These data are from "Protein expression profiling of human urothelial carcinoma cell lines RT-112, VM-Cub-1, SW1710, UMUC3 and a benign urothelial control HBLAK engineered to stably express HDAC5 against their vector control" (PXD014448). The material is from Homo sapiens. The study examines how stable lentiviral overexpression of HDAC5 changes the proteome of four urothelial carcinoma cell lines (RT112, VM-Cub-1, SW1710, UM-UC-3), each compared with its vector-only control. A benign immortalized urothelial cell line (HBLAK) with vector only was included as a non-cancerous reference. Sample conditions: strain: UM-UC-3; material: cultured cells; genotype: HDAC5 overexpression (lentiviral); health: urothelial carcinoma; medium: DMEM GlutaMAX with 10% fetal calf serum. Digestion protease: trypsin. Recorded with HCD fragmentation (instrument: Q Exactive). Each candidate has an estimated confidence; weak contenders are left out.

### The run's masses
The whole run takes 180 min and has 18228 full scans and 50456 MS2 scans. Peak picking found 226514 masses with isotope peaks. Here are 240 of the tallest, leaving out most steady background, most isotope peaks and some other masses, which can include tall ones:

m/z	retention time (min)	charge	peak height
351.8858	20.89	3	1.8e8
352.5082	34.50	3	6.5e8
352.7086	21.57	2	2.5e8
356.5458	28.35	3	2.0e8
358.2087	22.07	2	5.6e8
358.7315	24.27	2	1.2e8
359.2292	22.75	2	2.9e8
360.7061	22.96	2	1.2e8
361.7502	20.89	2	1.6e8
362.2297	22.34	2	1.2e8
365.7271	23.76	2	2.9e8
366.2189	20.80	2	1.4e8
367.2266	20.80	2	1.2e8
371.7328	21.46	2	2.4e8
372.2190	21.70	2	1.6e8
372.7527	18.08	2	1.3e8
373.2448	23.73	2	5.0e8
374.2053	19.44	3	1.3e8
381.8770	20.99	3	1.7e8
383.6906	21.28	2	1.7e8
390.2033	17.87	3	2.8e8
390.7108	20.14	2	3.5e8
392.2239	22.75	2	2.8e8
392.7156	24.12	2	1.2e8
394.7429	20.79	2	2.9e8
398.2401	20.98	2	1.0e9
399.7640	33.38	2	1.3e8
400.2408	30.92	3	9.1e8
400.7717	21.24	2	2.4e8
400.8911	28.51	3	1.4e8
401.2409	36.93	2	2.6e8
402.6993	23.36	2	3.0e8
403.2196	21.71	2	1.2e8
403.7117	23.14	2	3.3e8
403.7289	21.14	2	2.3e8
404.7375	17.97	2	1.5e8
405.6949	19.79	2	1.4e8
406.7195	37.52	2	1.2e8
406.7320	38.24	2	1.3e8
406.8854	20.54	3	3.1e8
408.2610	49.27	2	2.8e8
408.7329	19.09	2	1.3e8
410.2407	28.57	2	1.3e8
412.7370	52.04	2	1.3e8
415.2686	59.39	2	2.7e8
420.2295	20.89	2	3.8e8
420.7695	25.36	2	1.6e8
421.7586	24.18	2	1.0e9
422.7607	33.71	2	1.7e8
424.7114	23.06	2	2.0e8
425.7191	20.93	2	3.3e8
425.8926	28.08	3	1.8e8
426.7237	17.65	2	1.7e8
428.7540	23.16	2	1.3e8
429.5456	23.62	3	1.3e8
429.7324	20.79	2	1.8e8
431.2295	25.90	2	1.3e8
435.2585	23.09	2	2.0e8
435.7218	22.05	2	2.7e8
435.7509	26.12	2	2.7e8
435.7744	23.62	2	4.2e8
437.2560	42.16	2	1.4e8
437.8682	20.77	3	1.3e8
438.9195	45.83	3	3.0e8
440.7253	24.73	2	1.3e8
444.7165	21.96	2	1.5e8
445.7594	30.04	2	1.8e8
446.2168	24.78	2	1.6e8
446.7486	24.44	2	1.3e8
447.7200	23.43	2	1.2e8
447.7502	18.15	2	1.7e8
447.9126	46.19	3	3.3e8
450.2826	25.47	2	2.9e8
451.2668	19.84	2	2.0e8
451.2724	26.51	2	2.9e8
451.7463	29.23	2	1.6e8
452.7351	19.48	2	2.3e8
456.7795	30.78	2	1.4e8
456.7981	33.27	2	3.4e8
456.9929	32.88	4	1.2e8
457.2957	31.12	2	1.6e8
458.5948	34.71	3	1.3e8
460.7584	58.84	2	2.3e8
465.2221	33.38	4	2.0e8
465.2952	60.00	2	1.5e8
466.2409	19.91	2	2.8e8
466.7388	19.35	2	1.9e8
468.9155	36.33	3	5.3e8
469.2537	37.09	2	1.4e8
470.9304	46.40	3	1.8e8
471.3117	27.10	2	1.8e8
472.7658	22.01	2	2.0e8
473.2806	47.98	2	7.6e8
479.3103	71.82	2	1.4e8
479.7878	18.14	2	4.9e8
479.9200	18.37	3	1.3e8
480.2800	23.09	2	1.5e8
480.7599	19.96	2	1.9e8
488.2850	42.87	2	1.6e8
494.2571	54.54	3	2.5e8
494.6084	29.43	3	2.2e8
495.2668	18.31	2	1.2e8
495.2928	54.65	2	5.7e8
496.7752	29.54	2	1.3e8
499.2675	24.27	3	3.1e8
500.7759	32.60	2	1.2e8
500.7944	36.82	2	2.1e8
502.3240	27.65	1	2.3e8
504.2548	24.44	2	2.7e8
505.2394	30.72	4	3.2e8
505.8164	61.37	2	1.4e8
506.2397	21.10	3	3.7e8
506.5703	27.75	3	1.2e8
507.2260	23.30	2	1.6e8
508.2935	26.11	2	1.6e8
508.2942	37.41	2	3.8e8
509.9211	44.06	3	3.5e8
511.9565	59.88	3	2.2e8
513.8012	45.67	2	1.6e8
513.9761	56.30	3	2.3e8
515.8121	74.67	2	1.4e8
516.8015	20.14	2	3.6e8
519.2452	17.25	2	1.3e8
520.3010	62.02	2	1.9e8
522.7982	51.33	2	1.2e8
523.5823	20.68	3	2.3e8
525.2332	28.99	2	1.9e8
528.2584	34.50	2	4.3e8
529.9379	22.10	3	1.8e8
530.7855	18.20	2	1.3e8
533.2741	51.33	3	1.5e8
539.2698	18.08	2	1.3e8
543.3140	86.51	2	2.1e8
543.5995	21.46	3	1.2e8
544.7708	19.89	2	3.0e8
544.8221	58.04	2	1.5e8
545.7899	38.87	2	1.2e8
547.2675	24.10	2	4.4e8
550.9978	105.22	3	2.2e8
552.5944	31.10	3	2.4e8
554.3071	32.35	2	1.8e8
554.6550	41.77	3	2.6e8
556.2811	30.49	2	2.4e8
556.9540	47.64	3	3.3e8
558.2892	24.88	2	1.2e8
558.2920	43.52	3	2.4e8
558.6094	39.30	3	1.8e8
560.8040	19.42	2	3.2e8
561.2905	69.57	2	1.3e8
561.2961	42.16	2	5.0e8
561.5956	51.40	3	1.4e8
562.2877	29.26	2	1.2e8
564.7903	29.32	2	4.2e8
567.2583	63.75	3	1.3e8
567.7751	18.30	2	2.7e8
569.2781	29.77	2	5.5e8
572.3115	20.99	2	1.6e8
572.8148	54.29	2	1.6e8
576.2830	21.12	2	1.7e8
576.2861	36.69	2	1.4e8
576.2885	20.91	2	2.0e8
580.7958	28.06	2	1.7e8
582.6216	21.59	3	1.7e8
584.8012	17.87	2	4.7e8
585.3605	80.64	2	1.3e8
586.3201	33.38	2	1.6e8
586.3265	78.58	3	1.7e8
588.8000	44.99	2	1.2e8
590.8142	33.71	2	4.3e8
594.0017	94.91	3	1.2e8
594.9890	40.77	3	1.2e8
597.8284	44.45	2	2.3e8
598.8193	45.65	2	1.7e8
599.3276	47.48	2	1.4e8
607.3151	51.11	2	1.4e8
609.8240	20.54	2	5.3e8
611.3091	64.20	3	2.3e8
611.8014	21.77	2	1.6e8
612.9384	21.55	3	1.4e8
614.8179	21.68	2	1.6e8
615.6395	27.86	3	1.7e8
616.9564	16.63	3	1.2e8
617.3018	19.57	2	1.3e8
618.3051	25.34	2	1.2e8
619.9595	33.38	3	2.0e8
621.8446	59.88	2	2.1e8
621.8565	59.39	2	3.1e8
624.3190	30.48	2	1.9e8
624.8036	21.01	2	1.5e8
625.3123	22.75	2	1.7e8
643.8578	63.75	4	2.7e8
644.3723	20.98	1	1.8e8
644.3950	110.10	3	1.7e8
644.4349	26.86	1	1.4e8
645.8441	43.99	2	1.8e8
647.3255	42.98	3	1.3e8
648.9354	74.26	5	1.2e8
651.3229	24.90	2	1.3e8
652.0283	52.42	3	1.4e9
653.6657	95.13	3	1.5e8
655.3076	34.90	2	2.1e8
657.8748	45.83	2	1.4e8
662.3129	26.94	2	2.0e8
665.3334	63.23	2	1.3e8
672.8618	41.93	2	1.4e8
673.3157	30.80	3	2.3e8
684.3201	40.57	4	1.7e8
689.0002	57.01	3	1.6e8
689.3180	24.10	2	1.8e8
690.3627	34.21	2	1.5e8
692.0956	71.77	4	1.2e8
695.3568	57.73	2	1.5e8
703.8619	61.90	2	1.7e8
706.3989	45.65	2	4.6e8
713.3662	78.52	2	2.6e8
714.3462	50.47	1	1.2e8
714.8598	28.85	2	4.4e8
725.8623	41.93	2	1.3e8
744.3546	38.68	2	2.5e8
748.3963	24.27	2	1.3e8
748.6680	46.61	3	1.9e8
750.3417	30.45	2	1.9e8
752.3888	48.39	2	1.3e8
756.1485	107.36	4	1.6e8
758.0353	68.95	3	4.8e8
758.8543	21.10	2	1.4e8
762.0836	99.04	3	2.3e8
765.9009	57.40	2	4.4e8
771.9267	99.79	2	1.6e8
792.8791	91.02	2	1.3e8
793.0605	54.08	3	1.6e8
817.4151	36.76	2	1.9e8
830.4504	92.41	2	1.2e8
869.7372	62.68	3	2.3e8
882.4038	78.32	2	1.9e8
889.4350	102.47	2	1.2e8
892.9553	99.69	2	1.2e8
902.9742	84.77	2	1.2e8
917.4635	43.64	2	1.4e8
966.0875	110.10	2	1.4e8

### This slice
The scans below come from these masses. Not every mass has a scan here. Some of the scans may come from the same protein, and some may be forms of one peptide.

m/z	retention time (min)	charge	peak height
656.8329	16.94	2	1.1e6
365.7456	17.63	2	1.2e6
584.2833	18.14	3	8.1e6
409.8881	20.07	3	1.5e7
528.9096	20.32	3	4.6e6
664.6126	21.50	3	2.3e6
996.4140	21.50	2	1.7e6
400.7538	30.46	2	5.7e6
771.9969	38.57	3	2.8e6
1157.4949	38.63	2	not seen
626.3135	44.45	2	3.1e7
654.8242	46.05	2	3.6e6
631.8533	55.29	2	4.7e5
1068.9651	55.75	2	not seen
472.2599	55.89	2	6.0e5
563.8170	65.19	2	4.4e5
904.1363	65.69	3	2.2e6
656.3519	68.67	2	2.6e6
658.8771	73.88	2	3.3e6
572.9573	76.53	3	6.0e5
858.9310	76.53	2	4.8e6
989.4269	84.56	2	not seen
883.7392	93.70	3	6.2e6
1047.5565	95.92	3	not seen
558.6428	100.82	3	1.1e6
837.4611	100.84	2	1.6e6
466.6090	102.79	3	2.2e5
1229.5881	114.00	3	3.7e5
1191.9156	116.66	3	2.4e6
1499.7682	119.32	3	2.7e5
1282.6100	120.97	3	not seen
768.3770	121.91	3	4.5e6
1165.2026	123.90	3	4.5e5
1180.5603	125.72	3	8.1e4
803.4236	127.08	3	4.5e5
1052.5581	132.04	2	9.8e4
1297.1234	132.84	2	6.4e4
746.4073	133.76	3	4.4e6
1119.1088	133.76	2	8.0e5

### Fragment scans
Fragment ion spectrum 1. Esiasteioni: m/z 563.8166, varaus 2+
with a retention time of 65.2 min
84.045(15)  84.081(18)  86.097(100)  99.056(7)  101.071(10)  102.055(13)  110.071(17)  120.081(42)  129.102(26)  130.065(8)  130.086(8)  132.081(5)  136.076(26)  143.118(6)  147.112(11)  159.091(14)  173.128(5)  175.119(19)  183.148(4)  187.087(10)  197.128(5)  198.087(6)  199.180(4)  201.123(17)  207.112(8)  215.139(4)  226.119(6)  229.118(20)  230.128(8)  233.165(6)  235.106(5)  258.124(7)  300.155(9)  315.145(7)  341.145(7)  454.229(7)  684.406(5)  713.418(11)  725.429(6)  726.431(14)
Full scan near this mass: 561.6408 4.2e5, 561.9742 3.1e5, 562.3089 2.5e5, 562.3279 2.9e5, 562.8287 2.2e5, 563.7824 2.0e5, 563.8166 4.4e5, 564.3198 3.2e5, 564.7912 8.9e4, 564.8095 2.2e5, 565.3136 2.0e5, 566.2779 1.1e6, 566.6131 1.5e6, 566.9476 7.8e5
Fragment annotation: 147.112 y1, 713.418 y6, 258.124 b2, 315.145 b3, 129.102 y1-H2O, 130.086 y1-NH3, 230.128 a2, 341.145 int PQD, 454.229 int PQDL, 84.045 immonium Q-NH3, 84.081 immonium K-NH3, 86.097 immonium L/I, 101.071 immonium Q, 159.091 immonium W
Rank 1: AWGVPQDLIK
Probability: 90%
Protein: Deubiquitinating protein VCPIP1 (VCPIP1, Q96JH7)

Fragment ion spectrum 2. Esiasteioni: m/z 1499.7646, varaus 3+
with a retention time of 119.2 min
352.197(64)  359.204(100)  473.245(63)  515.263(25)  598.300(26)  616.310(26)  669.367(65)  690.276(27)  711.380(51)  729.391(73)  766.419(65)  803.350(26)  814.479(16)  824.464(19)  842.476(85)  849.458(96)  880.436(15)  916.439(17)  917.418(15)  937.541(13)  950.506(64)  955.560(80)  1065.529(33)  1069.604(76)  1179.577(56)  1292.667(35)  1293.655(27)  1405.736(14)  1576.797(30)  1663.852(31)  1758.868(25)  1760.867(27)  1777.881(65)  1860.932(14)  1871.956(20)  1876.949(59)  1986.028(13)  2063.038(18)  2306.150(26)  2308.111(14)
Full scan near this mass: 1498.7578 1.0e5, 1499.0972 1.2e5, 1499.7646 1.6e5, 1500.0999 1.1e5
Fragment annotation: 1758.868 y15, 1871.956 y16, 842.476 b14^2+
Rank 1: QVPFHLHINLELLEC(+57.02)VYLVSAM(+15.99)LLEIPYMAAHESDARR via the M+3 peak
Probability: 30%
Next best: QVPFHLHINLELLEC(+57.02)VYLVSAMLLEIPYM(+15.99)AAHESDARR via the M+3 peak (prob. 15%); QVPFHLHIN(+0.98)LELLEC(+57.02)VYLVSAM(+15.99)LLEIPYMAAHESDARR via the M+2 peak (prob. 5%); IAHTKETM(+15.99)LSDGLNSLTYQVLDVQRYPLYTQITVDIGTPS (prob. 5%); anything else (prob. 45%)
Protein: Eukaryotic translation initiation factor 3 subunit C (EIF3C, Q99613) (or a close relative), if the peptide is right

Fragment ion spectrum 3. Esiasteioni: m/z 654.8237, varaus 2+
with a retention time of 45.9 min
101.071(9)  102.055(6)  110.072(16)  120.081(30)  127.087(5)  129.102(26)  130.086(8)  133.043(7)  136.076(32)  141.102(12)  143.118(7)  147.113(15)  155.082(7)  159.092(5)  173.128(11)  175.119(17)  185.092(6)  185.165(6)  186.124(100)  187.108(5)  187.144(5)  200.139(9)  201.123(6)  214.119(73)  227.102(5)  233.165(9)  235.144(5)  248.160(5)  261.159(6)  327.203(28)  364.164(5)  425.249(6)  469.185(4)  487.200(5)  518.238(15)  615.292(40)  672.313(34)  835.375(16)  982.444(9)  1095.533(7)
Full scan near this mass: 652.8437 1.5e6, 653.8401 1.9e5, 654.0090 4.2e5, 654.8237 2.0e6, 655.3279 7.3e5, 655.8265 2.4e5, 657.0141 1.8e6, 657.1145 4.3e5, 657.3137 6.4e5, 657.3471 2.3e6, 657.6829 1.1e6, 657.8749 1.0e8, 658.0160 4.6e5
Fragment annotation: 147.113 y1, 364.164 y3, 518.238 y5, 615.292 y6, 672.313 y7, 835.375 y8, 982.444 y9, 1095.533 y10, 214.119 b2, 327.203 b3, 129.102 y1-H2O, 130.086 y1-NH3, 187.108 y2-NH3, 186.124 a2, 127.087 int GP-CO, 155.082 int GP, 233.165 int LF-CO, 261.159 int LF, 469.185 int PPGC(+57.02)G, 120.081 immonium F, 133.043 immonium C(cam), 136.076 immonium Y
Rank 1: (+57.02)-GVLFYGPPGC(+57.02)GK
Probability: 70%
Next best: anything else (prob. 30%)
Protein: Transitional endoplasmic reticulum ATPase (VCP, P55072), if the peptide is right

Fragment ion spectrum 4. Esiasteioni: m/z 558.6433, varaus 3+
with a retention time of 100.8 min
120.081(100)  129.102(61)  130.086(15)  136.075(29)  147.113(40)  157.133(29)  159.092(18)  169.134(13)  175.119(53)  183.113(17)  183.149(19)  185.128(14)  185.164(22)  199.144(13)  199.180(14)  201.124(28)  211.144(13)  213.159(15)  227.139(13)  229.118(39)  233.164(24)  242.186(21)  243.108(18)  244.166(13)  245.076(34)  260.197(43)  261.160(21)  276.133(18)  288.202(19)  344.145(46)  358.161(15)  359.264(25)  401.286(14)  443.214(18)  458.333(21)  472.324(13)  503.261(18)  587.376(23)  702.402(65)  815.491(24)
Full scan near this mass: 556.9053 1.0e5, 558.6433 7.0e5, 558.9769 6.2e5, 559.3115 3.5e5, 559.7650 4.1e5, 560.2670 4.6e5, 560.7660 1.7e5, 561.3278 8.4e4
Fragment annotation: 147.113 y1, 260.197 y2, 359.264 y3, 458.333 y4, 587.376 y5, 702.402 y6, 815.491 y7, 261.160 b2, 503.261 b4, 129.102 y1-H2O, 130.086 y1-NH3, 242.186 y2-H2O, 233.164 a2, 344.145 int DEV, 358.161 int LDE, 443.214 int DEVV, 120.081 immonium F
Rank 1: IFQNLDGALDEVVLK
Probability: 99%
Protein: Procollagen-lysine,2-oxoglutarate 5-dioxygenase 1 (PLOD1, Q02809)

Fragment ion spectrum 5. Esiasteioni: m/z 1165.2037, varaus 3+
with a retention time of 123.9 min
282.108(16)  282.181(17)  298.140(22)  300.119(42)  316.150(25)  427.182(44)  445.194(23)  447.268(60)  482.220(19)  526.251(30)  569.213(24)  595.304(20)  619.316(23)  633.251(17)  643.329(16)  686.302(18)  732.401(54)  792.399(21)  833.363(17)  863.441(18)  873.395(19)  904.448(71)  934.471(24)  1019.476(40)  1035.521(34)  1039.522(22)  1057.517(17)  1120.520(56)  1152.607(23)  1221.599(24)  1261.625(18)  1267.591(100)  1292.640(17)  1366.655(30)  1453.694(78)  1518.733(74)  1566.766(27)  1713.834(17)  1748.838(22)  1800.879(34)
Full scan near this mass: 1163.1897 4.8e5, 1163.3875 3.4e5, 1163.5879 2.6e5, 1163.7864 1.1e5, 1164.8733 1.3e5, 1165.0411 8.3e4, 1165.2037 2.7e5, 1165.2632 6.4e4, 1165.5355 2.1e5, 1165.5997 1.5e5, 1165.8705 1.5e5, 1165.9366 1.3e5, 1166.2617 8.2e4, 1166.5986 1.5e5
Fragment annotation: 447.268 y4, 619.316 y6, 732.401 y7, 904.448 y9, 1019.476 y10, 1120.520 y11, 1267.591 y12, 1366.655 y13, 1453.694 y14, 1566.766 y15, 1713.834 y16, 1800.879 y17, 316.150 b3, 686.302 b7, 833.363 b8, 298.140 b3-H2O, 482.220 b5-H2O, 282.108 int DPS-H2O, 300.119 int DPS
Rank 1: SLDPSDAFNGVDC(+57.02)NSLSFLSVFTDGDLGDSGKR via the M+1 peak
Probability: 70%
Next best: SLDPSDAFN(+0.98)GVDC(+57.02)NSLSFLSVFTDGDLGDSGKR (prob. 15%); anything else (prob. 15%)
Protein: Clustered mitochondria protein homolog (CLUH, O75153)

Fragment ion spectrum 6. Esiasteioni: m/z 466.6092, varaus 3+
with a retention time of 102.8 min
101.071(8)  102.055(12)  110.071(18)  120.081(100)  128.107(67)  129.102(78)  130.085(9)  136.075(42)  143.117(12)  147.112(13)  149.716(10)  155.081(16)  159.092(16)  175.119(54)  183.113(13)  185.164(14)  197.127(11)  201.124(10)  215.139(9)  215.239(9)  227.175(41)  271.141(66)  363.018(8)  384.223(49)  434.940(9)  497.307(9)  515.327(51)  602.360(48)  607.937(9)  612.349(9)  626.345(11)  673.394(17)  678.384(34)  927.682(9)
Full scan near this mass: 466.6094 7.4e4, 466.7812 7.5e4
Fragment annotation: 175.119 y1, 515.327 y5, 602.360 y6, 673.394 y7, 271.141 b2, 384.223 b3, 497.307 b4, 626.345 b5, 612.349 y12-H2O^2+, 129.102 a1, 227.175 int IL, 102.055 immonium E
Rank 1: (+57.02)-VNILEVASGAVLR
Probability: 70%
Next best: anything else (prob. 30%)
Protein: Transducin beta-like protein 3 (TBL3, Q12788), if the peptide is right

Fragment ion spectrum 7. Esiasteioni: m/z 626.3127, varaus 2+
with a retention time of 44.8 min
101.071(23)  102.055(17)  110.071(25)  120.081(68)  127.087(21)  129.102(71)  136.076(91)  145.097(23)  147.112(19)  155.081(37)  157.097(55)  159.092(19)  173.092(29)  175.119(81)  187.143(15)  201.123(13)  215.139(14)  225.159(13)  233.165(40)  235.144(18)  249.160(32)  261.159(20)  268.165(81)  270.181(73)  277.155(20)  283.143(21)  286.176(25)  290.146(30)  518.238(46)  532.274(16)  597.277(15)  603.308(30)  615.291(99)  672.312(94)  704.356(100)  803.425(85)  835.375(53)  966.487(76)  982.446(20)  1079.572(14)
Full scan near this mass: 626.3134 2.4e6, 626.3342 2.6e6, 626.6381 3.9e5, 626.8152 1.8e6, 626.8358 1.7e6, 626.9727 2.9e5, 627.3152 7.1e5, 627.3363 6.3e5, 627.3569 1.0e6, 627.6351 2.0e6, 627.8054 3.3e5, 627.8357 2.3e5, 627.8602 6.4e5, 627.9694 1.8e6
Fragment annotation: 147.112 y1, 518.238 y5, 615.291 y6, 672.312 y7, 835.375 y8, 982.446 y9, 157.097 b2, 270.181 b3, 129.102 a2, 127.087 int GP-CO, 155.081 int GP, 233.165 int LF-CO, 261.159 int LF, 120.081 immonium F, 136.076 immonium Y
Rank 1: GVLFYGPPGC(+57.02)GK
Probability: 99%
Protein: Transitional endoplasmic reticulum ATPase (VCP, P55072)

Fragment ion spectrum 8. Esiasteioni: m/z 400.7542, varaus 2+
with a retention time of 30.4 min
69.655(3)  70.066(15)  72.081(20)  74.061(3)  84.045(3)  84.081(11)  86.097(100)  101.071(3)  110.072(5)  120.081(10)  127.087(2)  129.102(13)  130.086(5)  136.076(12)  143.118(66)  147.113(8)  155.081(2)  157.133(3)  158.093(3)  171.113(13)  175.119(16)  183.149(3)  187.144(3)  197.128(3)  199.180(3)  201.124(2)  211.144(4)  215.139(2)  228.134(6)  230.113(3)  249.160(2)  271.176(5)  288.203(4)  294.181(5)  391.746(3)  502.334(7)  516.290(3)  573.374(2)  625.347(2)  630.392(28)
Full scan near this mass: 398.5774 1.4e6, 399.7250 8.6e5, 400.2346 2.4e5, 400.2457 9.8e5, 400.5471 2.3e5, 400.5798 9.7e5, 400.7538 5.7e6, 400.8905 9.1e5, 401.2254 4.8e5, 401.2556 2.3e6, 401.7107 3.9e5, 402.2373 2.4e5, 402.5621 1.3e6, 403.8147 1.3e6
Fragment annotation: 175.119 y1, 288.203 y2, 502.334 y4, 573.374 y5, 630.392 y6, 171.113 b2, 228.134 b3, 158.093 y1-NH3, 271.176 y2-NH3, 143.118 a2, 391.746 precursor-H2O^2+, 187.144 int TL-CO, 197.128 int TL-H2O, 215.139 int TL, 230.113 int GAT, 74.061 immonium T, 86.097 immonium L/I
Rank 1: GLGATLLR
Probability: 99%
Protein: Mitochondrial glutamate carrier 1 (SLC25A22, Q9H936) (or a close relative)

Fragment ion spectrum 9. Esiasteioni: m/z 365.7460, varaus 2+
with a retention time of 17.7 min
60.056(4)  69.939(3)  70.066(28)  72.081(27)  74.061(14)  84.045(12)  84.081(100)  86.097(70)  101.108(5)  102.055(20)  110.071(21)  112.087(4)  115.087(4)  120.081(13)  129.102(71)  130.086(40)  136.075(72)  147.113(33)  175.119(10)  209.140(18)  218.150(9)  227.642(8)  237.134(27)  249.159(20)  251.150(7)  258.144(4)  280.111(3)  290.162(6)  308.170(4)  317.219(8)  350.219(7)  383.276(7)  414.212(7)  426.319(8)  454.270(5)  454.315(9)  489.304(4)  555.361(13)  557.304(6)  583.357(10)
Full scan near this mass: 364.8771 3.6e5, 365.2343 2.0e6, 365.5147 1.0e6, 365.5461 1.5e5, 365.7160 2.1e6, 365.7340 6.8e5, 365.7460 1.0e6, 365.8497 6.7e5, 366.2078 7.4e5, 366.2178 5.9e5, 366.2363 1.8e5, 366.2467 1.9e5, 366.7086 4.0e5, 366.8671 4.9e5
Fragment annotation: 147.113 y1, 218.150 y2, 489.304 y5, 129.102 y1-H2O, 130.086 y1-NH3, 101.108 a1, 84.081 immonium K-NH3, 86.097 immonium L/I
Rank 1: KLLSAAK
Probability: 90%
Next best: KLALSAK (prob. 5%)
The evidence is split between these peptides.
Protein: Talin-1 (TLN1, Q9Y490)

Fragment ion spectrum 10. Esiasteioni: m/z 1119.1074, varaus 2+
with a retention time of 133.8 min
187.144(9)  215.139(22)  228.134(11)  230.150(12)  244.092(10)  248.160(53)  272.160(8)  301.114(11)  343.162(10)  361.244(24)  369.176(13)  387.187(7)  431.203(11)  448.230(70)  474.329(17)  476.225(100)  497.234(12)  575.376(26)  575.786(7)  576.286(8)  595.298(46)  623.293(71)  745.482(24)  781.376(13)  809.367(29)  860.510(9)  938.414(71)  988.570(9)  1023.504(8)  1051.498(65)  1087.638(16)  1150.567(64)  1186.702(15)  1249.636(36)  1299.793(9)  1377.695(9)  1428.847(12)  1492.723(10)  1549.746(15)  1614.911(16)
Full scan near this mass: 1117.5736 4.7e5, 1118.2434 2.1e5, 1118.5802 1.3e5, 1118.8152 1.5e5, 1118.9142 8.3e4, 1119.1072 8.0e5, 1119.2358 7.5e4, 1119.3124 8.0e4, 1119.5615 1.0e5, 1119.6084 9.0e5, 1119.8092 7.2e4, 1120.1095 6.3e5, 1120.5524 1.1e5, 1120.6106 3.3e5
Fragment annotation: 248.160 y2, 361.244 y3, 474.329 y4, 575.376 y5, 745.482 y7, 860.510 y8, 988.570 y9, 1087.638 y10, 1186.702 y11, 1299.793 y12, 1614.911 y14, 476.225 b4, 623.293 b5, 809.367 b6, 938.414 b7, 1051.498 b8, 1150.567 b9, 575.786 b9^2+, 1249.636 b10, 1377.695 b11, 1492.723 b12, 1549.746 b13, 230.150 y2-H2O, 448.230 a4, 595.298 a5, 781.376 a6, 1023.504 a8, 187.144 int IT-CO, 215.139 int IT, 228.134 int LN, 244.092 int QD, 272.160 int GIT, 301.114 int QDG, 343.162 int VQD, 387.187 int DGIT, 576.286 b9^2+ isotope
Rank 1: (-17.03)-QLNHFWEIVVQDGITLITK
Probability: 99%
Protein: X-ray repair cross-complementing protein 5 (XRCC5, P13010)

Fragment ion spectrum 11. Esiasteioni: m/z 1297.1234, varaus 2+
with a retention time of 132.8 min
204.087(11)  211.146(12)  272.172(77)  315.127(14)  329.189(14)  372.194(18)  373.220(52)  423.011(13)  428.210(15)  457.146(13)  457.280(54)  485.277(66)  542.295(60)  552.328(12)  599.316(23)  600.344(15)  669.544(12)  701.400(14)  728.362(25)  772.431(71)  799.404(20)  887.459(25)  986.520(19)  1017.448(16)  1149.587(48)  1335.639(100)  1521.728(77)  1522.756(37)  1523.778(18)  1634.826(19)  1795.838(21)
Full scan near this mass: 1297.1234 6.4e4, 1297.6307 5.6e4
Fragment annotation: 272.172 y2, 373.220 y3, 600.344 y5, 701.400 y6, 772.431 y7, 887.459 y8, 986.520 y9, 1149.587 y10, 1335.639 y12, 1521.728 y13, 1634.826 y14, 372.194 b3, 485.277 b4, 542.295 b5, 599.316 b6, 728.362 b7, 799.404 b8, 457.280 a4
Rank 1: (-17.03)-QLFIGGEAC(+57.02)LWGEYVDATNLTPR
Probability: 99%
Protein: Beta-hexosaminidase subunit beta (HEXB, P07686)

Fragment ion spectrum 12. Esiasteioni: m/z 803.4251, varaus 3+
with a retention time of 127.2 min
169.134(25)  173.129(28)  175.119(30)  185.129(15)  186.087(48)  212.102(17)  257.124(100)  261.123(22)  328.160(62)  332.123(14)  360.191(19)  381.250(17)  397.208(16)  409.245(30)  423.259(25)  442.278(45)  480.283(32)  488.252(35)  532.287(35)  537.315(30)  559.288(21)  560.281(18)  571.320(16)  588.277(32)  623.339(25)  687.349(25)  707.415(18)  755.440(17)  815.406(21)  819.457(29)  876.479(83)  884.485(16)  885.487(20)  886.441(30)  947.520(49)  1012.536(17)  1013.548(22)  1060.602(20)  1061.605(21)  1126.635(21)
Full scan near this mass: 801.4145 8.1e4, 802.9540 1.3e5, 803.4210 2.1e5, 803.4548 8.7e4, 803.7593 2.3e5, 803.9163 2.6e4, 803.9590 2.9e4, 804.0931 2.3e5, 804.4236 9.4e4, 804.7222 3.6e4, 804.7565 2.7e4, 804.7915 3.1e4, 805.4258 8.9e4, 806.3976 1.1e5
Fragment annotation: 423.259 y3, 623.339 y5, 819.457 y7, 876.479 y8, 947.520 y9, 1060.602 y10, 186.087 b2, 257.124 b3, 328.160 b4, 588.277 b6, 687.349 b7, 815.406 b8, 886.441 b9, 560.281 a6, 185.129 int LA, 261.123 int PY, 360.191 int PYV, 397.208 int PVAE, 488.252 int PYVQ, 559.288 int PYVQA, 1061.605 y10 isotope
Rank 1: (+57.02)-AGAAPYVQAFDSLLAGPVAEYLK
Probability: 75%
Next best: anything else (prob. 25%)
Protein: Adenylyl cyclase-associated protein 1 (CAP1, Q01518), if the peptide is right

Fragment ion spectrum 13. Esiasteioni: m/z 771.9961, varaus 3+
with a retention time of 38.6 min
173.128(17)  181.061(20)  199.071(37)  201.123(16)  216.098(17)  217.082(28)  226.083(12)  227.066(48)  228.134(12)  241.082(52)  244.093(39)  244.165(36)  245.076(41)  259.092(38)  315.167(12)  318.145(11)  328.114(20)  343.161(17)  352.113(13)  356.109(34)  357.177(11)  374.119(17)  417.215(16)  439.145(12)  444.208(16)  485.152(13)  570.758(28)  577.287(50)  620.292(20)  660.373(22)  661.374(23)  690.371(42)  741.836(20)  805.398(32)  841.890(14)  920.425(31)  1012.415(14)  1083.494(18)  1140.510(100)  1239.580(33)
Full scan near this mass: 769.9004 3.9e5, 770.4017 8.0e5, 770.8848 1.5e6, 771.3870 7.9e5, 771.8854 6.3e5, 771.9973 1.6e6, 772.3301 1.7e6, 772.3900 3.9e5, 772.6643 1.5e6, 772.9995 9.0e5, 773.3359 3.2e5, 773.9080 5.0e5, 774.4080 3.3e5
Fragment annotation: 577.287 y5, 690.371 y6, 805.398 y7, 920.425 y8, 1083.494 y9, 1140.510 y10, 570.758 y10^2+, 1239.580 y11, 620.292 y11^2+, 741.836 y13^2+, 841.890 y15^2+, 245.076 b2, 374.119 b3, 227.066 b2-H2O, 356.109 b3-H2O, 485.152 b4-H2O, 217.082 a2, 173.128 int SL-CO, 201.123 int SL, 216.098 int NE-CO, 226.083 int NE-H2O, 228.134 int LN, 241.082 int EE-H2O, 244.093 int NE, 259.092 int EE, 315.167 int SLN, 343.161 int NEV, 357.177 int LNE, 444.208 int ESLN
Rank 1: EDEEESLNEVGYDDIGGC(+57.02)RK
Probability: 99%
Protein: Transitional endoplasmic reticulum ATPase (VCP, P55072)

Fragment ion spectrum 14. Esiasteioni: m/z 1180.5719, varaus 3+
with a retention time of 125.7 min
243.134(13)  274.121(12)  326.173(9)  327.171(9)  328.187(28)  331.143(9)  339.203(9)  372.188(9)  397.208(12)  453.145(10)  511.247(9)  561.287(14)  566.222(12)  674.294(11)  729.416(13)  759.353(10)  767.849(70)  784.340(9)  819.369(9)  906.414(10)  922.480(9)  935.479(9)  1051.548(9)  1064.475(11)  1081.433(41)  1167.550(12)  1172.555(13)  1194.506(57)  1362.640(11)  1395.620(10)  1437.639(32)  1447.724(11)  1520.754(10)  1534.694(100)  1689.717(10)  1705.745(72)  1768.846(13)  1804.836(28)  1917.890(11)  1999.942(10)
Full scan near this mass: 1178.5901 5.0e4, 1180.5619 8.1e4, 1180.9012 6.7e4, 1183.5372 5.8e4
Fragment annotation: 819.369 y6, 906.414 y7, 1064.475 y9, 1437.639 y12, 1534.694 y13, 767.849 y13^2+, 1705.745 y15, 1804.836 y16, 1917.890 y17, 328.187 b3, 674.294 b5, 243.134 int EL, 274.121 int C(+57.02)I, 331.143 int C(+57.02)IG, 453.145 int C(+57.02)YE
Rank 1: VDLWC(+57.02)IGVLC(+57.02)YELLVGNPPFESASHNETYR via the M+1 peak
Probability: 90%
Protein: Aurora kinase B (AURKB, Q96GD4)

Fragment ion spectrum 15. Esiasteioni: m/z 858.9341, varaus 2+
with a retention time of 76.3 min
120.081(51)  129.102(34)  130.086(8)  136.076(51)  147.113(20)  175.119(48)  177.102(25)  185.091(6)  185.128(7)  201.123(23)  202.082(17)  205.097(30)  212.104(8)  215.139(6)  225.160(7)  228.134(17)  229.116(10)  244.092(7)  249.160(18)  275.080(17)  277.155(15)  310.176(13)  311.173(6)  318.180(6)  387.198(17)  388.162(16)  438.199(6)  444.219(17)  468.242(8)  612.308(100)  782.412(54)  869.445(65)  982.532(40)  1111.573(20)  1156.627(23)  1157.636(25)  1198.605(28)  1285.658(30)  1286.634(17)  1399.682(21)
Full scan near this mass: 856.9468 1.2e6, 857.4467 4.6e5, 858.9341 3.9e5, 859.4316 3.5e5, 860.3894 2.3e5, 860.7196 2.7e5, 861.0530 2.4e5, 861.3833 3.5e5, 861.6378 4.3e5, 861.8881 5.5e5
Fragment annotation: 175.119 y1, 387.198 y3, 444.219 y4, 612.308 y6, 782.412 y8, 869.445 y9, 982.532 y10, 1111.573 y11, 1198.605 y12, 1399.682 y14, 205.097 b2, 318.180 b3, 177.102 a2, 201.123 int LS, 202.082 int NS, 228.134 int LN, 438.199 int PAGPD, 120.081 immonium F
Rank 1: GFLNSSELSGLPAGPDR
Probability: 99%
Protein: Elongation factor Ts, mitochondrial (TSFM, P43897)

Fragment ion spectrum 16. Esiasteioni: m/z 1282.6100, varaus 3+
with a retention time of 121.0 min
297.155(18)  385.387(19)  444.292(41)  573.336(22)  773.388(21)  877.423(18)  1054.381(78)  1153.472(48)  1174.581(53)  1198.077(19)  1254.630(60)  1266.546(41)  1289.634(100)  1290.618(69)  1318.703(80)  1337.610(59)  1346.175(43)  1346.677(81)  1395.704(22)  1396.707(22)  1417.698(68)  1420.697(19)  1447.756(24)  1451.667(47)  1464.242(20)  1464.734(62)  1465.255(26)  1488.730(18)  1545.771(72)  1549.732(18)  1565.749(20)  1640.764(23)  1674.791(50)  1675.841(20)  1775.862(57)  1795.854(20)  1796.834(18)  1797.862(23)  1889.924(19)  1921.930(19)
Fragment annotation: 444.292 y4, 573.336 y5, 1174.581 y10, 1289.634 y11, 1417.698 y12, 1488.730 y13, 1545.771 y14, 773.388 y14^2+, 1674.791 y15, 1775.862 y16, 1346.175 y24^2+, 1395.704 y25^2+, 1464.242 y26^2+, 1054.381 b9, 1153.472 b10, 1266.546 b11, 1337.610 b12, 1795.854 b16, 1346.677 y24^2+ isotope, 1464.734 y26^2+ isotope
Rank 1: VEEEDDAEHVLALTMLC(+57.02)LTEGAKDEC(+57.02)NVVEVVAR via the M+2 peak
Probability: 90%
Protein: Nucleoplasmin-3 (NPM3, O75607)

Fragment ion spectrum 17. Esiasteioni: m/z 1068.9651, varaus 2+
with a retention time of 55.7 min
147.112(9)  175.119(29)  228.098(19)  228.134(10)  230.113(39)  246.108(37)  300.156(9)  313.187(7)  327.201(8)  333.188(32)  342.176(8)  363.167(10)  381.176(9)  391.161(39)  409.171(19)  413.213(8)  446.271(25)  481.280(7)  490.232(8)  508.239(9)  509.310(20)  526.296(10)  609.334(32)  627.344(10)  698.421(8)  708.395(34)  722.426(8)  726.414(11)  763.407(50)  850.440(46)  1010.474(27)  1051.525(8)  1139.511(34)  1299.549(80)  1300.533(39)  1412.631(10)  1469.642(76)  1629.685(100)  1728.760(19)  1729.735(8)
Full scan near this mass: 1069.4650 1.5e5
Fragment annotation: 175.119 y1, 333.188 y3, 446.271 y4, 609.334 y5, 763.407 y7, 850.440 y8, 1010.474 y9, 1139.511 y10, 1299.549 y11, 1412.631 y12, 1469.642 y13, 1629.685 y14, 1728.760 y15, 246.108 b3, 409.171 b4, 508.239 b5, 228.098 b3-H2O, 391.161 b4-H2O, 490.232 b5-H2O, 381.176 a4
Rank 1: SGTYVC(+57.02)GLC(+57.02)EC(+57.02)SPGYLGTR
Probability: 99%
Protein: Integrin beta-5 (ITGB5, P18084)

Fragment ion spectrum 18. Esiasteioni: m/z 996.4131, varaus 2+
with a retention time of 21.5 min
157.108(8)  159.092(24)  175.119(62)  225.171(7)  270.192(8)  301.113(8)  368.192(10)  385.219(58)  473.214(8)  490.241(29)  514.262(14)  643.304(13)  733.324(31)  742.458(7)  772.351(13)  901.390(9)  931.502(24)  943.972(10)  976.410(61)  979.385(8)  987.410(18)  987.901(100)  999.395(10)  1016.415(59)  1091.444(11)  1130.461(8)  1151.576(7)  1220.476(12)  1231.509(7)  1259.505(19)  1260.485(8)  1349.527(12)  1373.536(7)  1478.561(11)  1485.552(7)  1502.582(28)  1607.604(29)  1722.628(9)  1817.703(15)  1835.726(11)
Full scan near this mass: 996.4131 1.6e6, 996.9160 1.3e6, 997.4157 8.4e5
Fragment annotation: 175.119 y1, 490.241 y3, 733.324 y6, 976.410 y8, 1091.444 y9, 1220.476 y10, 1349.527 y11, 1478.561 y12, 1607.604 y13, 1722.628 y14, 1835.726 y15, 270.192 b2, 385.219 b3, 514.262 b4, 643.304 b5, 772.351 b6, 901.390 b7, 1016.415 b8, 1130.461 b9, 1259.505 b10, 1373.536 b12, 1502.582 b13, 1817.703 b15, 157.108 y1-H2O, 473.214 y3-NH3, 368.192 b3-NH3, 999.395 b8-NH3, 1485.552 b13-NH3, 1231.509 a10, 987.410 precursor-H2O^2+, 987.901 precursor-NH3^2+, 301.113 int NEG, 159.092 immonium W
Rank 1: RLDEEEEDNEGGEWER
Probability: 99%
Protein: Eukaryotic translation initiation factor 3 subunit C (EIF3C, Q99613)

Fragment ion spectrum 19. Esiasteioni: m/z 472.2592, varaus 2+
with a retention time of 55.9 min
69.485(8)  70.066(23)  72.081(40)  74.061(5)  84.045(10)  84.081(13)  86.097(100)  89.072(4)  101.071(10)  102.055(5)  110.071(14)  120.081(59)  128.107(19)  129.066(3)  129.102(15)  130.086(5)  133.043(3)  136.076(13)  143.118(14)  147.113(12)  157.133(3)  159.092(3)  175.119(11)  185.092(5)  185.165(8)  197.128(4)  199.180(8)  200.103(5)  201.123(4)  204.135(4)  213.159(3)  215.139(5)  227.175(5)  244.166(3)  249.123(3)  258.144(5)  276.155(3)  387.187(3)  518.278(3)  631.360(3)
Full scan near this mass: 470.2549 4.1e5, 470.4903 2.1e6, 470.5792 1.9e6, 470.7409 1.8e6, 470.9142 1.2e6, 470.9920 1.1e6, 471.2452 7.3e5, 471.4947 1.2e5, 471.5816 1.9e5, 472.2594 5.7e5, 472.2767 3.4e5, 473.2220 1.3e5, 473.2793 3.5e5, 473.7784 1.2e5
Fragment annotation: 147.113 y1, 276.155 y2, 518.278 y4, 631.360 y5, 185.092 b2, 129.102 y1-H2O, 130.086 y1-NH3, 258.144 y2-H2O, 387.187 y3-H2O, 84.045 immonium E-H2O, 84.081 immonium K-NH3, 86.097 immonium L/I, 101.071 immonium Q, 102.055 immonium E
Rank 1: (+42.01)-AAQLLEEK
Probability: 99%
Protein: E3 ubiquitin-protein ligase TRIM65 (TRIM65, Q6PJ69)

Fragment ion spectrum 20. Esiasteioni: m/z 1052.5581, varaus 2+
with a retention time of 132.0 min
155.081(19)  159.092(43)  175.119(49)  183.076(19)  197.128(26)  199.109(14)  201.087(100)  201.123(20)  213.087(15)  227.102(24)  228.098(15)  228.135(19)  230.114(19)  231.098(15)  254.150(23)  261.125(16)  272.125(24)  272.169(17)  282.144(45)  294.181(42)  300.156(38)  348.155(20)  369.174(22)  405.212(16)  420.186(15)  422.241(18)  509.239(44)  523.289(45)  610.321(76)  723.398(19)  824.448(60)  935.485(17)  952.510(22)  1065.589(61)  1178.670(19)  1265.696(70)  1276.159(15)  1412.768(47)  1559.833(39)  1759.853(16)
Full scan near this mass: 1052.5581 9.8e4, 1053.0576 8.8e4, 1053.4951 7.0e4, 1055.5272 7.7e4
Fragment annotation: 294.181 y2, 422.241 y3, 523.289 y4, 610.321 y5, 723.398 y6, 824.448 y7, 952.510 y8, 1065.589 y9, 1178.670 y10, 1265.696 y11, 1412.768 y12, 1559.833 y13, 201.087 b2, 300.156 b3, 405.212 y3-NH3, 935.485 y8-NH3, 183.076 b2-H2O, 282.144 b3-H2O, 369.174 b4-H2O, 201.123 int SL, 230.114 int QT
Rank 1: EAVSSAFFSLLQTLSTQFK
Probability: 99%
Protein: Myb-binding protein 1A (MYBBP1A, Q9BQG0)

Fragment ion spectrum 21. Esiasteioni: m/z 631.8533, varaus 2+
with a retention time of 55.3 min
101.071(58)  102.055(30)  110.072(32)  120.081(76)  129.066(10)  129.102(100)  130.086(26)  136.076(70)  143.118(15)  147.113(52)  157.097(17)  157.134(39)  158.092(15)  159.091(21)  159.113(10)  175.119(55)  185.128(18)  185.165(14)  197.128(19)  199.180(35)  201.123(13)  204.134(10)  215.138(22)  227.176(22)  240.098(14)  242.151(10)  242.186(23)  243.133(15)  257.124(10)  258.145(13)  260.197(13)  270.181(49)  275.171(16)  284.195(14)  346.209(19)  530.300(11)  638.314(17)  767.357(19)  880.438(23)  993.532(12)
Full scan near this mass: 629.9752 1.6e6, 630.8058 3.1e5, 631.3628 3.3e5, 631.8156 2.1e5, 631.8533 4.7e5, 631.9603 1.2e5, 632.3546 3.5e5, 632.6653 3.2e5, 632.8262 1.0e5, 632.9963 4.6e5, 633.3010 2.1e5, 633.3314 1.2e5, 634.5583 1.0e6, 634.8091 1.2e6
Fragment annotation: 147.113 y1, 275.171 y2, 346.209 y3, 638.314 y5, 767.357 y6, 880.438 y7, 993.532 y8, 157.097 b2, 270.181 b3, 130.086 y1-NH3, 258.145 y2-NH3, 129.102 a2, 242.186 a3, 199.180 int LL-CO, 215.138 int LE-CO, 227.176 int LL, 243.133 int LE, 284.195 int GLL, 101.071 immonium Q, 102.055 immonium E, 136.076 immonium Y
Rank 1: VGLLLEYEAQK
Probability: 99%
Protein: SPRY domain-containing protein 4 (SPRYD4, Q8WW59)

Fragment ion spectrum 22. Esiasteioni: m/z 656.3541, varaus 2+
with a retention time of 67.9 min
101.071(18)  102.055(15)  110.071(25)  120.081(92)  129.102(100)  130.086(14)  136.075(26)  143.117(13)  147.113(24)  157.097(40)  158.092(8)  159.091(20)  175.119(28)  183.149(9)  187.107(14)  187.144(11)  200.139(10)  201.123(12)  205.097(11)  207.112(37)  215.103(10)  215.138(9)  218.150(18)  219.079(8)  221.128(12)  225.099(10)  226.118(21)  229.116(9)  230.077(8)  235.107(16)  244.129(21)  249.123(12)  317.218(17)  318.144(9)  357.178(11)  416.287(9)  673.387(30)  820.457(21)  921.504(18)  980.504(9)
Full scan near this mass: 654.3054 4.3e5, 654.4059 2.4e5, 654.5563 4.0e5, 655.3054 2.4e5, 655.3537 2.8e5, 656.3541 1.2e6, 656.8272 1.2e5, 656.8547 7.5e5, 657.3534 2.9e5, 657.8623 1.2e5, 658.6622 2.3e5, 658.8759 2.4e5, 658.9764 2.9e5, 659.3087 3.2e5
Fragment annotation: 147.113 y1, 218.150 y2, 317.218 y3, 416.287 y4, 673.387 y7, 820.457 y8, 921.504 y9, 157.097 b2, 244.129 b3, 130.086 y1-NH3, 200.139 y2-H2O, 201.123 y2-NH3, 226.118 b3-H2O, 129.102 a2, 187.107 int VS, 205.097 int FG, 207.112 int SF-CO, 221.128 int FT-CO, 229.116 int EV, 235.107 int SF, 249.123 int FT, 357.178 int GAEV, 102.055 immonium E, 120.081 immonium F
Rank 1: GVSFTFGAEVVAK
Probability: 99%
Protein: Serine/threonine-protein phosphatase PP1-alpha catalytic subunit (PPP1CA, P62136) (or a close relative)

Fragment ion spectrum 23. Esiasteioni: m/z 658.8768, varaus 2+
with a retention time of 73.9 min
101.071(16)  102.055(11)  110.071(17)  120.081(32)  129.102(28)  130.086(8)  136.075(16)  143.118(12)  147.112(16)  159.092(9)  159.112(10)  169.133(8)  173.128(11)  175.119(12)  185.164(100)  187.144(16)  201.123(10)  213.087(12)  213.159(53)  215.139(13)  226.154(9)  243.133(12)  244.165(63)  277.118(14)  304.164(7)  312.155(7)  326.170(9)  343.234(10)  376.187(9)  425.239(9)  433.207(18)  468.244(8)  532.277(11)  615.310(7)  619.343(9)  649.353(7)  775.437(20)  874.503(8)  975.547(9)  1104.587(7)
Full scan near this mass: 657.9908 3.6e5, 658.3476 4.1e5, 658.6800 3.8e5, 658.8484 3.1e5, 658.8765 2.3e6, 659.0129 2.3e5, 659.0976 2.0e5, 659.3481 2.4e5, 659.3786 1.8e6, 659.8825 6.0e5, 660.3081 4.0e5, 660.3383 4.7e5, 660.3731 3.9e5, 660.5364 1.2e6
Fragment annotation: 147.112 y1, 244.165 y2, 343.234 y3, 619.343 y5, 775.437 y7, 874.503 y8, 975.547 y9, 1104.587 y10, 213.159 b2, 129.102 y1-H2O, 130.086 y1-NH3, 226.154 y2-H2O, 425.239 b4-H2O, 185.164 a2, 173.128 int TV-CO, 201.123 int TV, 215.139 int LE-CO, 243.133 int LE, 277.118 int FE, 304.164 int GVF, 326.170 int EVP, 376.187 int VFE, 433.207 int GVFE, 102.055 immonium E, 120.081 immonium F
Rank 1: VLETVGVFEVPK
Probability: 99%
Protein: Polymerase delta-interacting protein 2 (POLDIP2, Q9Y2S7)

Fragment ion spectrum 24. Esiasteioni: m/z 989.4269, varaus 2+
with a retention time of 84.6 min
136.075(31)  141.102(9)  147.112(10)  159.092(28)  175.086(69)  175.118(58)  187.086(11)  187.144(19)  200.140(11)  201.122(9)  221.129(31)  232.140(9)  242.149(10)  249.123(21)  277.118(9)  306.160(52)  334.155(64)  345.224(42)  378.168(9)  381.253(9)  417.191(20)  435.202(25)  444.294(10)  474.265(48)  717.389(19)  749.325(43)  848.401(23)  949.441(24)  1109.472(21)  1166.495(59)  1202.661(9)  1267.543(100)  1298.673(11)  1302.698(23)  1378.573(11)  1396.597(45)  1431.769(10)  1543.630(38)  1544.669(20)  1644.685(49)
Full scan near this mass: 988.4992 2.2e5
Fragment annotation: 175.118 y1, 345.224 y3, 474.265 y4, 749.325 y6, 848.401 y7, 949.441 y8, 1109.472 y9, 1166.495 y10, 1267.543 y11, 1396.597 y12, 1543.630 y13, 1644.685 y14, 334.155 b2, 435.202 b3, 1378.573 y12-H2O, 417.191 b3-H2O, 306.160 a2, 201.122 int TV, 221.129 int TF-CO, 249.123 int TF, 277.118 int FE, 378.168 int TFE, 159.092 immonium W
Rank 1: FWTFETGC(+57.02)TVC(+57.02)DEGLR
Probability: 99%
Protein: Procollagen-lysine,2-oxoglutarate 5-dioxygenase 1 (PLOD1, Q02809)

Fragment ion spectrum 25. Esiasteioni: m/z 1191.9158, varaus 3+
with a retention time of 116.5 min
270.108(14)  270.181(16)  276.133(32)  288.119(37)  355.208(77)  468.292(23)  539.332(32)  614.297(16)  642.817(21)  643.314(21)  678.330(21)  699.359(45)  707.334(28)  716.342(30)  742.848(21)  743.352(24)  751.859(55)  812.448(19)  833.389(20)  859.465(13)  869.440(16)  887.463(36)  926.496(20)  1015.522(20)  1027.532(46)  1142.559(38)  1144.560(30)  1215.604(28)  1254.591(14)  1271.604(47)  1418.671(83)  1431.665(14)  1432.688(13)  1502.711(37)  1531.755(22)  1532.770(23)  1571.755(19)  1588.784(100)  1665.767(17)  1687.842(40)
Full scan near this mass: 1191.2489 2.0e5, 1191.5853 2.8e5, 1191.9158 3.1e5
Fragment annotation: none
Rank 1: unidentified

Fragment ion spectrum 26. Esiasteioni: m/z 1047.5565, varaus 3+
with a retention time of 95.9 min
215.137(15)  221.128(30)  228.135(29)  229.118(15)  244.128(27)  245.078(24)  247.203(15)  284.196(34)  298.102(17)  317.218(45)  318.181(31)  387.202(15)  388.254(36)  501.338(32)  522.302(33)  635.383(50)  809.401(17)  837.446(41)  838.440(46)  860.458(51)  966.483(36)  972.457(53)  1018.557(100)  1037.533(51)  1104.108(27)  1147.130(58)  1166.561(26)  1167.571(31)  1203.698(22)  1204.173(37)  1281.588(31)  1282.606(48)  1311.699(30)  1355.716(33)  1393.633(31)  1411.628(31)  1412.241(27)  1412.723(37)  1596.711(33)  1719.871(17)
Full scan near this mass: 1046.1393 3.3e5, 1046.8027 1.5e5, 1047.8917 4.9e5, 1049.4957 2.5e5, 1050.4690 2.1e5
Fragment annotation: 317.218 y3, 388.254 y4, 501.338 y5, 1018.557 y20^2+, 1147.130 y23^2+, 1311.699 y26^2+, 1412.241 y28^2+, 318.181 b3, 1412.723 b28^2+
Rank 1: GFLNSSELSGLPAGPDREGSLKDQLALAIGK
Probability: 60%
Next best: anything else (prob. 40%)
Protein: Elongation factor Ts, mitochondrial (TSFM, P43897), if the peptide is right
Probably co-isolated: ALVLDC(+57.02)HYPEDEVGQEDEAESDIFSIR [z=3] - 284.196 b3, 522.302 y4, 635.383 y5, 809.401 b7, 837.446 y7, 966.483 y8, 972.457 b8, 1166.561 y10, 1281.588 y11

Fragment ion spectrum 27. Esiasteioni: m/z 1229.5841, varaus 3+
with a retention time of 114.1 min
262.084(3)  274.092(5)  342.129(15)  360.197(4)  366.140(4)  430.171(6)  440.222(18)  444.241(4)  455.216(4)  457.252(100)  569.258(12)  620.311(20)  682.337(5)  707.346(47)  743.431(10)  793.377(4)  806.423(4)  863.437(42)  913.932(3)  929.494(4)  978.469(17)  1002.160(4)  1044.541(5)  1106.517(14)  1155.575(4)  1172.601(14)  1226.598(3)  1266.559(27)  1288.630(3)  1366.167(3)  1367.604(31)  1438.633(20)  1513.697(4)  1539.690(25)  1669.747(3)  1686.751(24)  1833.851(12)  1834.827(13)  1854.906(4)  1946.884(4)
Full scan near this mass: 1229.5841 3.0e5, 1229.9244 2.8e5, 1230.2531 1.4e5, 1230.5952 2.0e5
Fragment annotation: 360.197 y3, 457.252 y4, 620.311 y5, 707.346 y6, 806.423 y7, 863.437 y8, 978.469 y9, 1106.517 y10, 1266.559 y11, 1367.604 y12, 1438.633 y13, 1539.690 y14, 1686.751 y15, 1833.851 y16, 1946.884 y17, 444.241 b4, 743.431 b7, 929.494 b8, 1044.541 b9, 1172.601 b10, 1513.697 b13, 440.222 y4-NH3, 1669.747 y15-NH3, 1155.575 b10-NH3, 262.084 int TC(+57.02), 342.129 int PED, 430.171 int WDQ, 455.216 int PEDL, 569.258 int PEDLN, 682.337 int PEDLNL
Rank 1: SKVELSVWDQPEDLNLFFTATC(+57.02)QDGVSYPGQR
Probability: 99%
Protein: Integrin beta-5 (ITGB5, P18084)

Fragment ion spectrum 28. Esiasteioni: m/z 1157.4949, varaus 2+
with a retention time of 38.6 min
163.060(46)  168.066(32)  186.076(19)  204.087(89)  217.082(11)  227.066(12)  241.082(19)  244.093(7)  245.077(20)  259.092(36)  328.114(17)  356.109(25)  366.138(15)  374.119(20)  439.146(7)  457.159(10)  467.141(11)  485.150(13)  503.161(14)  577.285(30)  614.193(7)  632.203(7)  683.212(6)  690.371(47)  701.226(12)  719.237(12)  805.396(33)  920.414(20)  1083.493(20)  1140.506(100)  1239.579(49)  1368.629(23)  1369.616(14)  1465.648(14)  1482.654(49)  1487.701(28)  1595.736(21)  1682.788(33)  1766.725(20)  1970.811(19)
The same neutral mass as scan 13, in a different charge state and at about the same time. The peaks in common include that scan's b3, y5, y6, y7, y8, y9, y10 and y11.
Fragment annotation: 577.285 y5, 690.371 y6, 805.396 y7, 920.414 y8, 1083.493 y9, 1140.506 y10, 1239.579 y11, 1368.629 y12, 1482.654 y13, 1595.736 y14, 1682.788 y15, 245.077 b2, 374.119 b3, 503.161 b4, 632.203 b5, 719.237 b6, 1465.648 y13-NH3, 227.066 b2-H2O, 356.109 b3-H2O, 485.150 b4-H2O, 614.193 b5-H2O, 701.226 b6-H2O, 217.082 a2, 241.082 int EE-H2O, 244.093 int NE, 259.092 int EE
Rank 1: EDEEESLNEVGYDDIGGC(+57.02)RK
Probability: 99%
Protein: Transitional endoplasmic reticulum ATPase (VCP, P55072)

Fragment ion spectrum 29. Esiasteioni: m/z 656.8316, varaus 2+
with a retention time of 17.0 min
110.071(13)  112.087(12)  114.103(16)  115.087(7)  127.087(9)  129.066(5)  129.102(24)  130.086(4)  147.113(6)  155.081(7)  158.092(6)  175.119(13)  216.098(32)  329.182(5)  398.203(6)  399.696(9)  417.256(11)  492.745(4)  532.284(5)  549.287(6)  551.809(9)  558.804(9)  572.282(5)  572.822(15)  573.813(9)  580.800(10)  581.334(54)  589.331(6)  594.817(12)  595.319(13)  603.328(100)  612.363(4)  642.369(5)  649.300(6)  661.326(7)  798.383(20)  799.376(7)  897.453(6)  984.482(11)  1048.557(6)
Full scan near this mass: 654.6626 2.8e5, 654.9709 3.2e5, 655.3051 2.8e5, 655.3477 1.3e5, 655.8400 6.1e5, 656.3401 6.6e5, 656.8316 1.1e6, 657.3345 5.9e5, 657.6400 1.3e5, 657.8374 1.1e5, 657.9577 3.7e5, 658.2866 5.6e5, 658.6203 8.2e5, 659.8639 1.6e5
Fragment annotation: 175.119 y1, 417.256 y3, 532.284 y4, 661.326 y5, 798.383 y6, 399.696 y6^2+, 897.453 y7, 984.482 y8, 492.745 y8^2+, 549.287 y9^2+, 216.098 b2, 329.182 b3, 158.092 y1-NH3, 398.203 b4-H2O, 110.071 immonium H, 112.087 immonium R-NH3
Rank 1: TNLSVHEDKNR
Probability: 99%
Protein: Kinesin-1 heavy chain (KIF5B, P33176) (or a close relative)

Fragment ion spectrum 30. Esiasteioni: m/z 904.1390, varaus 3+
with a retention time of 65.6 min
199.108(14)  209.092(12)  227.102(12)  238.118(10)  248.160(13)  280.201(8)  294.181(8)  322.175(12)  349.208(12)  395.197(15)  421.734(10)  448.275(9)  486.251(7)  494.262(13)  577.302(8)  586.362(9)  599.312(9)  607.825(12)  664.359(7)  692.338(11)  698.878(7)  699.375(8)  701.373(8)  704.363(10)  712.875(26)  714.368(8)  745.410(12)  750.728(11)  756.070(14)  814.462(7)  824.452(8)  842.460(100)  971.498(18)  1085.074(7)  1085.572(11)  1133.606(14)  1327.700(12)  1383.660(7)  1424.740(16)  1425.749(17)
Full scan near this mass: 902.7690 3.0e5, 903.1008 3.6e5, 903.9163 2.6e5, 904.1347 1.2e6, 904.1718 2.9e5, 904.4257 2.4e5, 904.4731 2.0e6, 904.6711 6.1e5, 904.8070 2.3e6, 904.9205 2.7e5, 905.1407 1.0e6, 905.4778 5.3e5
Fragment annotation: none
Rank 1: not identified

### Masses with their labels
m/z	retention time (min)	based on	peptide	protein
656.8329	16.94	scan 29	TNLSVHEDKNR	KIF5B (or a close relative)
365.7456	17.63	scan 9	KLLSAAK	TLN1
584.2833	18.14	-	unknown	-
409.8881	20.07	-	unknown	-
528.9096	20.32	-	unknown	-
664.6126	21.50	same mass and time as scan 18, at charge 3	RLDEEEEDNEGGEWER	EIF3C
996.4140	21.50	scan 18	RLDEEEEDNEGGEWER	EIF3C
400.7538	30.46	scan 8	GLGATLLR	SLC25A22 (or a close relative)
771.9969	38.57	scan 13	EDEEESLNEVGYDDIGGC(+57.02)RK	VCP
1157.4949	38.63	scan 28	EDEEESLNEVGYDDIGGC(+57.02)RK	VCP
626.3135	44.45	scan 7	GVLFYGPPGC(+57.02)GK	VCP
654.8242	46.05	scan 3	(+57.02)-GVLFYGPPGC(+57.02)GK (uncertain)	VCP, if the peptide is right
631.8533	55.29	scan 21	VGLLLEYEAQK	SPRYD4
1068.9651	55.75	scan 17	SGTYVC(+57.02)GLC(+57.02)EC(+57.02)SPGYLGTR	ITGB5
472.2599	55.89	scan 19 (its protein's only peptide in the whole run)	(+42.01)-AAQLLEEK	TRIM65 (rests on one peptide)
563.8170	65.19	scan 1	AWGVPQDLIK	VCPIP1
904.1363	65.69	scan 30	unknown	-
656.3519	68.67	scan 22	GVSFTFGAEVVAK	PPP1CA (or a close relative)
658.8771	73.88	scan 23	VLETVGVFEVPK	POLDIP2
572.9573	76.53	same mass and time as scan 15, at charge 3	GFLNSSELSGLPAGPDR	TSFM
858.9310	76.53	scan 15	GFLNSSELSGLPAGPDR	TSFM
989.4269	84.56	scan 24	FWTFETGC(+57.02)TVC(+57.02)DEGLR	PLOD1
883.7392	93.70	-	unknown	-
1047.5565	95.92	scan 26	GFLNSSELSGLPAGPDREGSLKDQLALAIGK (uncertain)	TSFM, if the peptide is right
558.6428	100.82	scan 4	IFQNLDGALDEVVLK	PLOD1
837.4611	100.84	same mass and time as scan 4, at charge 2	IFQNLDGALDEVVLK	PLOD1
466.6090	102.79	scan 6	(+57.02)-VNILEVASGAVLR (uncertain)	TBL3, if the peptide is right
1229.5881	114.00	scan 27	SKVELSVWDQPEDLNLFFTATC(+57.02)QDGVSYPGQR	ITGB5
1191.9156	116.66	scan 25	unknown	-
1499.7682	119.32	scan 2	QVPFHLHINLELLEC(+57.02)VYLVSAM(+15.99)LLEIPYMAAHESDARR via the M+3 peak (only a guess)	EIF3C (or a close relative), if the peptide is right
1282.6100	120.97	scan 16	VEEEDDAEHVLALTMLC(+57.02)LTEGAKDEC(+57.02)NVVEVVAR via the M+2 peak	NPM3
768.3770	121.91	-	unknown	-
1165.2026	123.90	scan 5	SLDPSDAFNGVDC(+57.02)NSLSFLSVFTDGDLGDSGKR via the M+1 peak (modification uncertain)	CLUH
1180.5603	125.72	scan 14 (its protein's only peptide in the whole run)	VDLWC(+57.02)IGVLC(+57.02)YELLVGNPPFESASHNETYR via the M+1 peak	AURKB (rests on one peptide)
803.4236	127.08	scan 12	(+57.02)-AGAAPYVQAFDSLLAGPVAEYLK (uncertain)	CAP1, if the peptide is right
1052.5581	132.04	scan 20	EAVSSAFFSLLQTLSTQFK	MYBBP1A
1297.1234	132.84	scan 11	(-17.03)-QLFIGGEAC(+57.02)LWGEYVDATNLTPR	HEXB
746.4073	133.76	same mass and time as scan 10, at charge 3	(-17.03)-QLNHFWEIVVQDGITLITK	XRCC5
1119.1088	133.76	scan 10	(-17.03)-QLNHFWEIVVQDGITLITK	XRCC5

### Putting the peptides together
- Scans 4 and 24: 2 peptides of Procollagen-lysine,2-oxoglutarate 5-dioxygenase 1 (PLOD1, Q02809). These scans cover residues 206-220 and 260-275 of its 727 residues.
- Scans 7, 13 and 28: 2 peptides of Transitional endoplasmic reticulum ATPase (VCP, P55072). These scans cover residues 192-211 and 513-524 of its 806 residues. Scan 3 may belong here too.
- Scans 17 and 27: 2 peptides of Integrin beta-5 (ITGB5, P18084). These scans cover residues 380-411 and 479-497 of its 799 residues.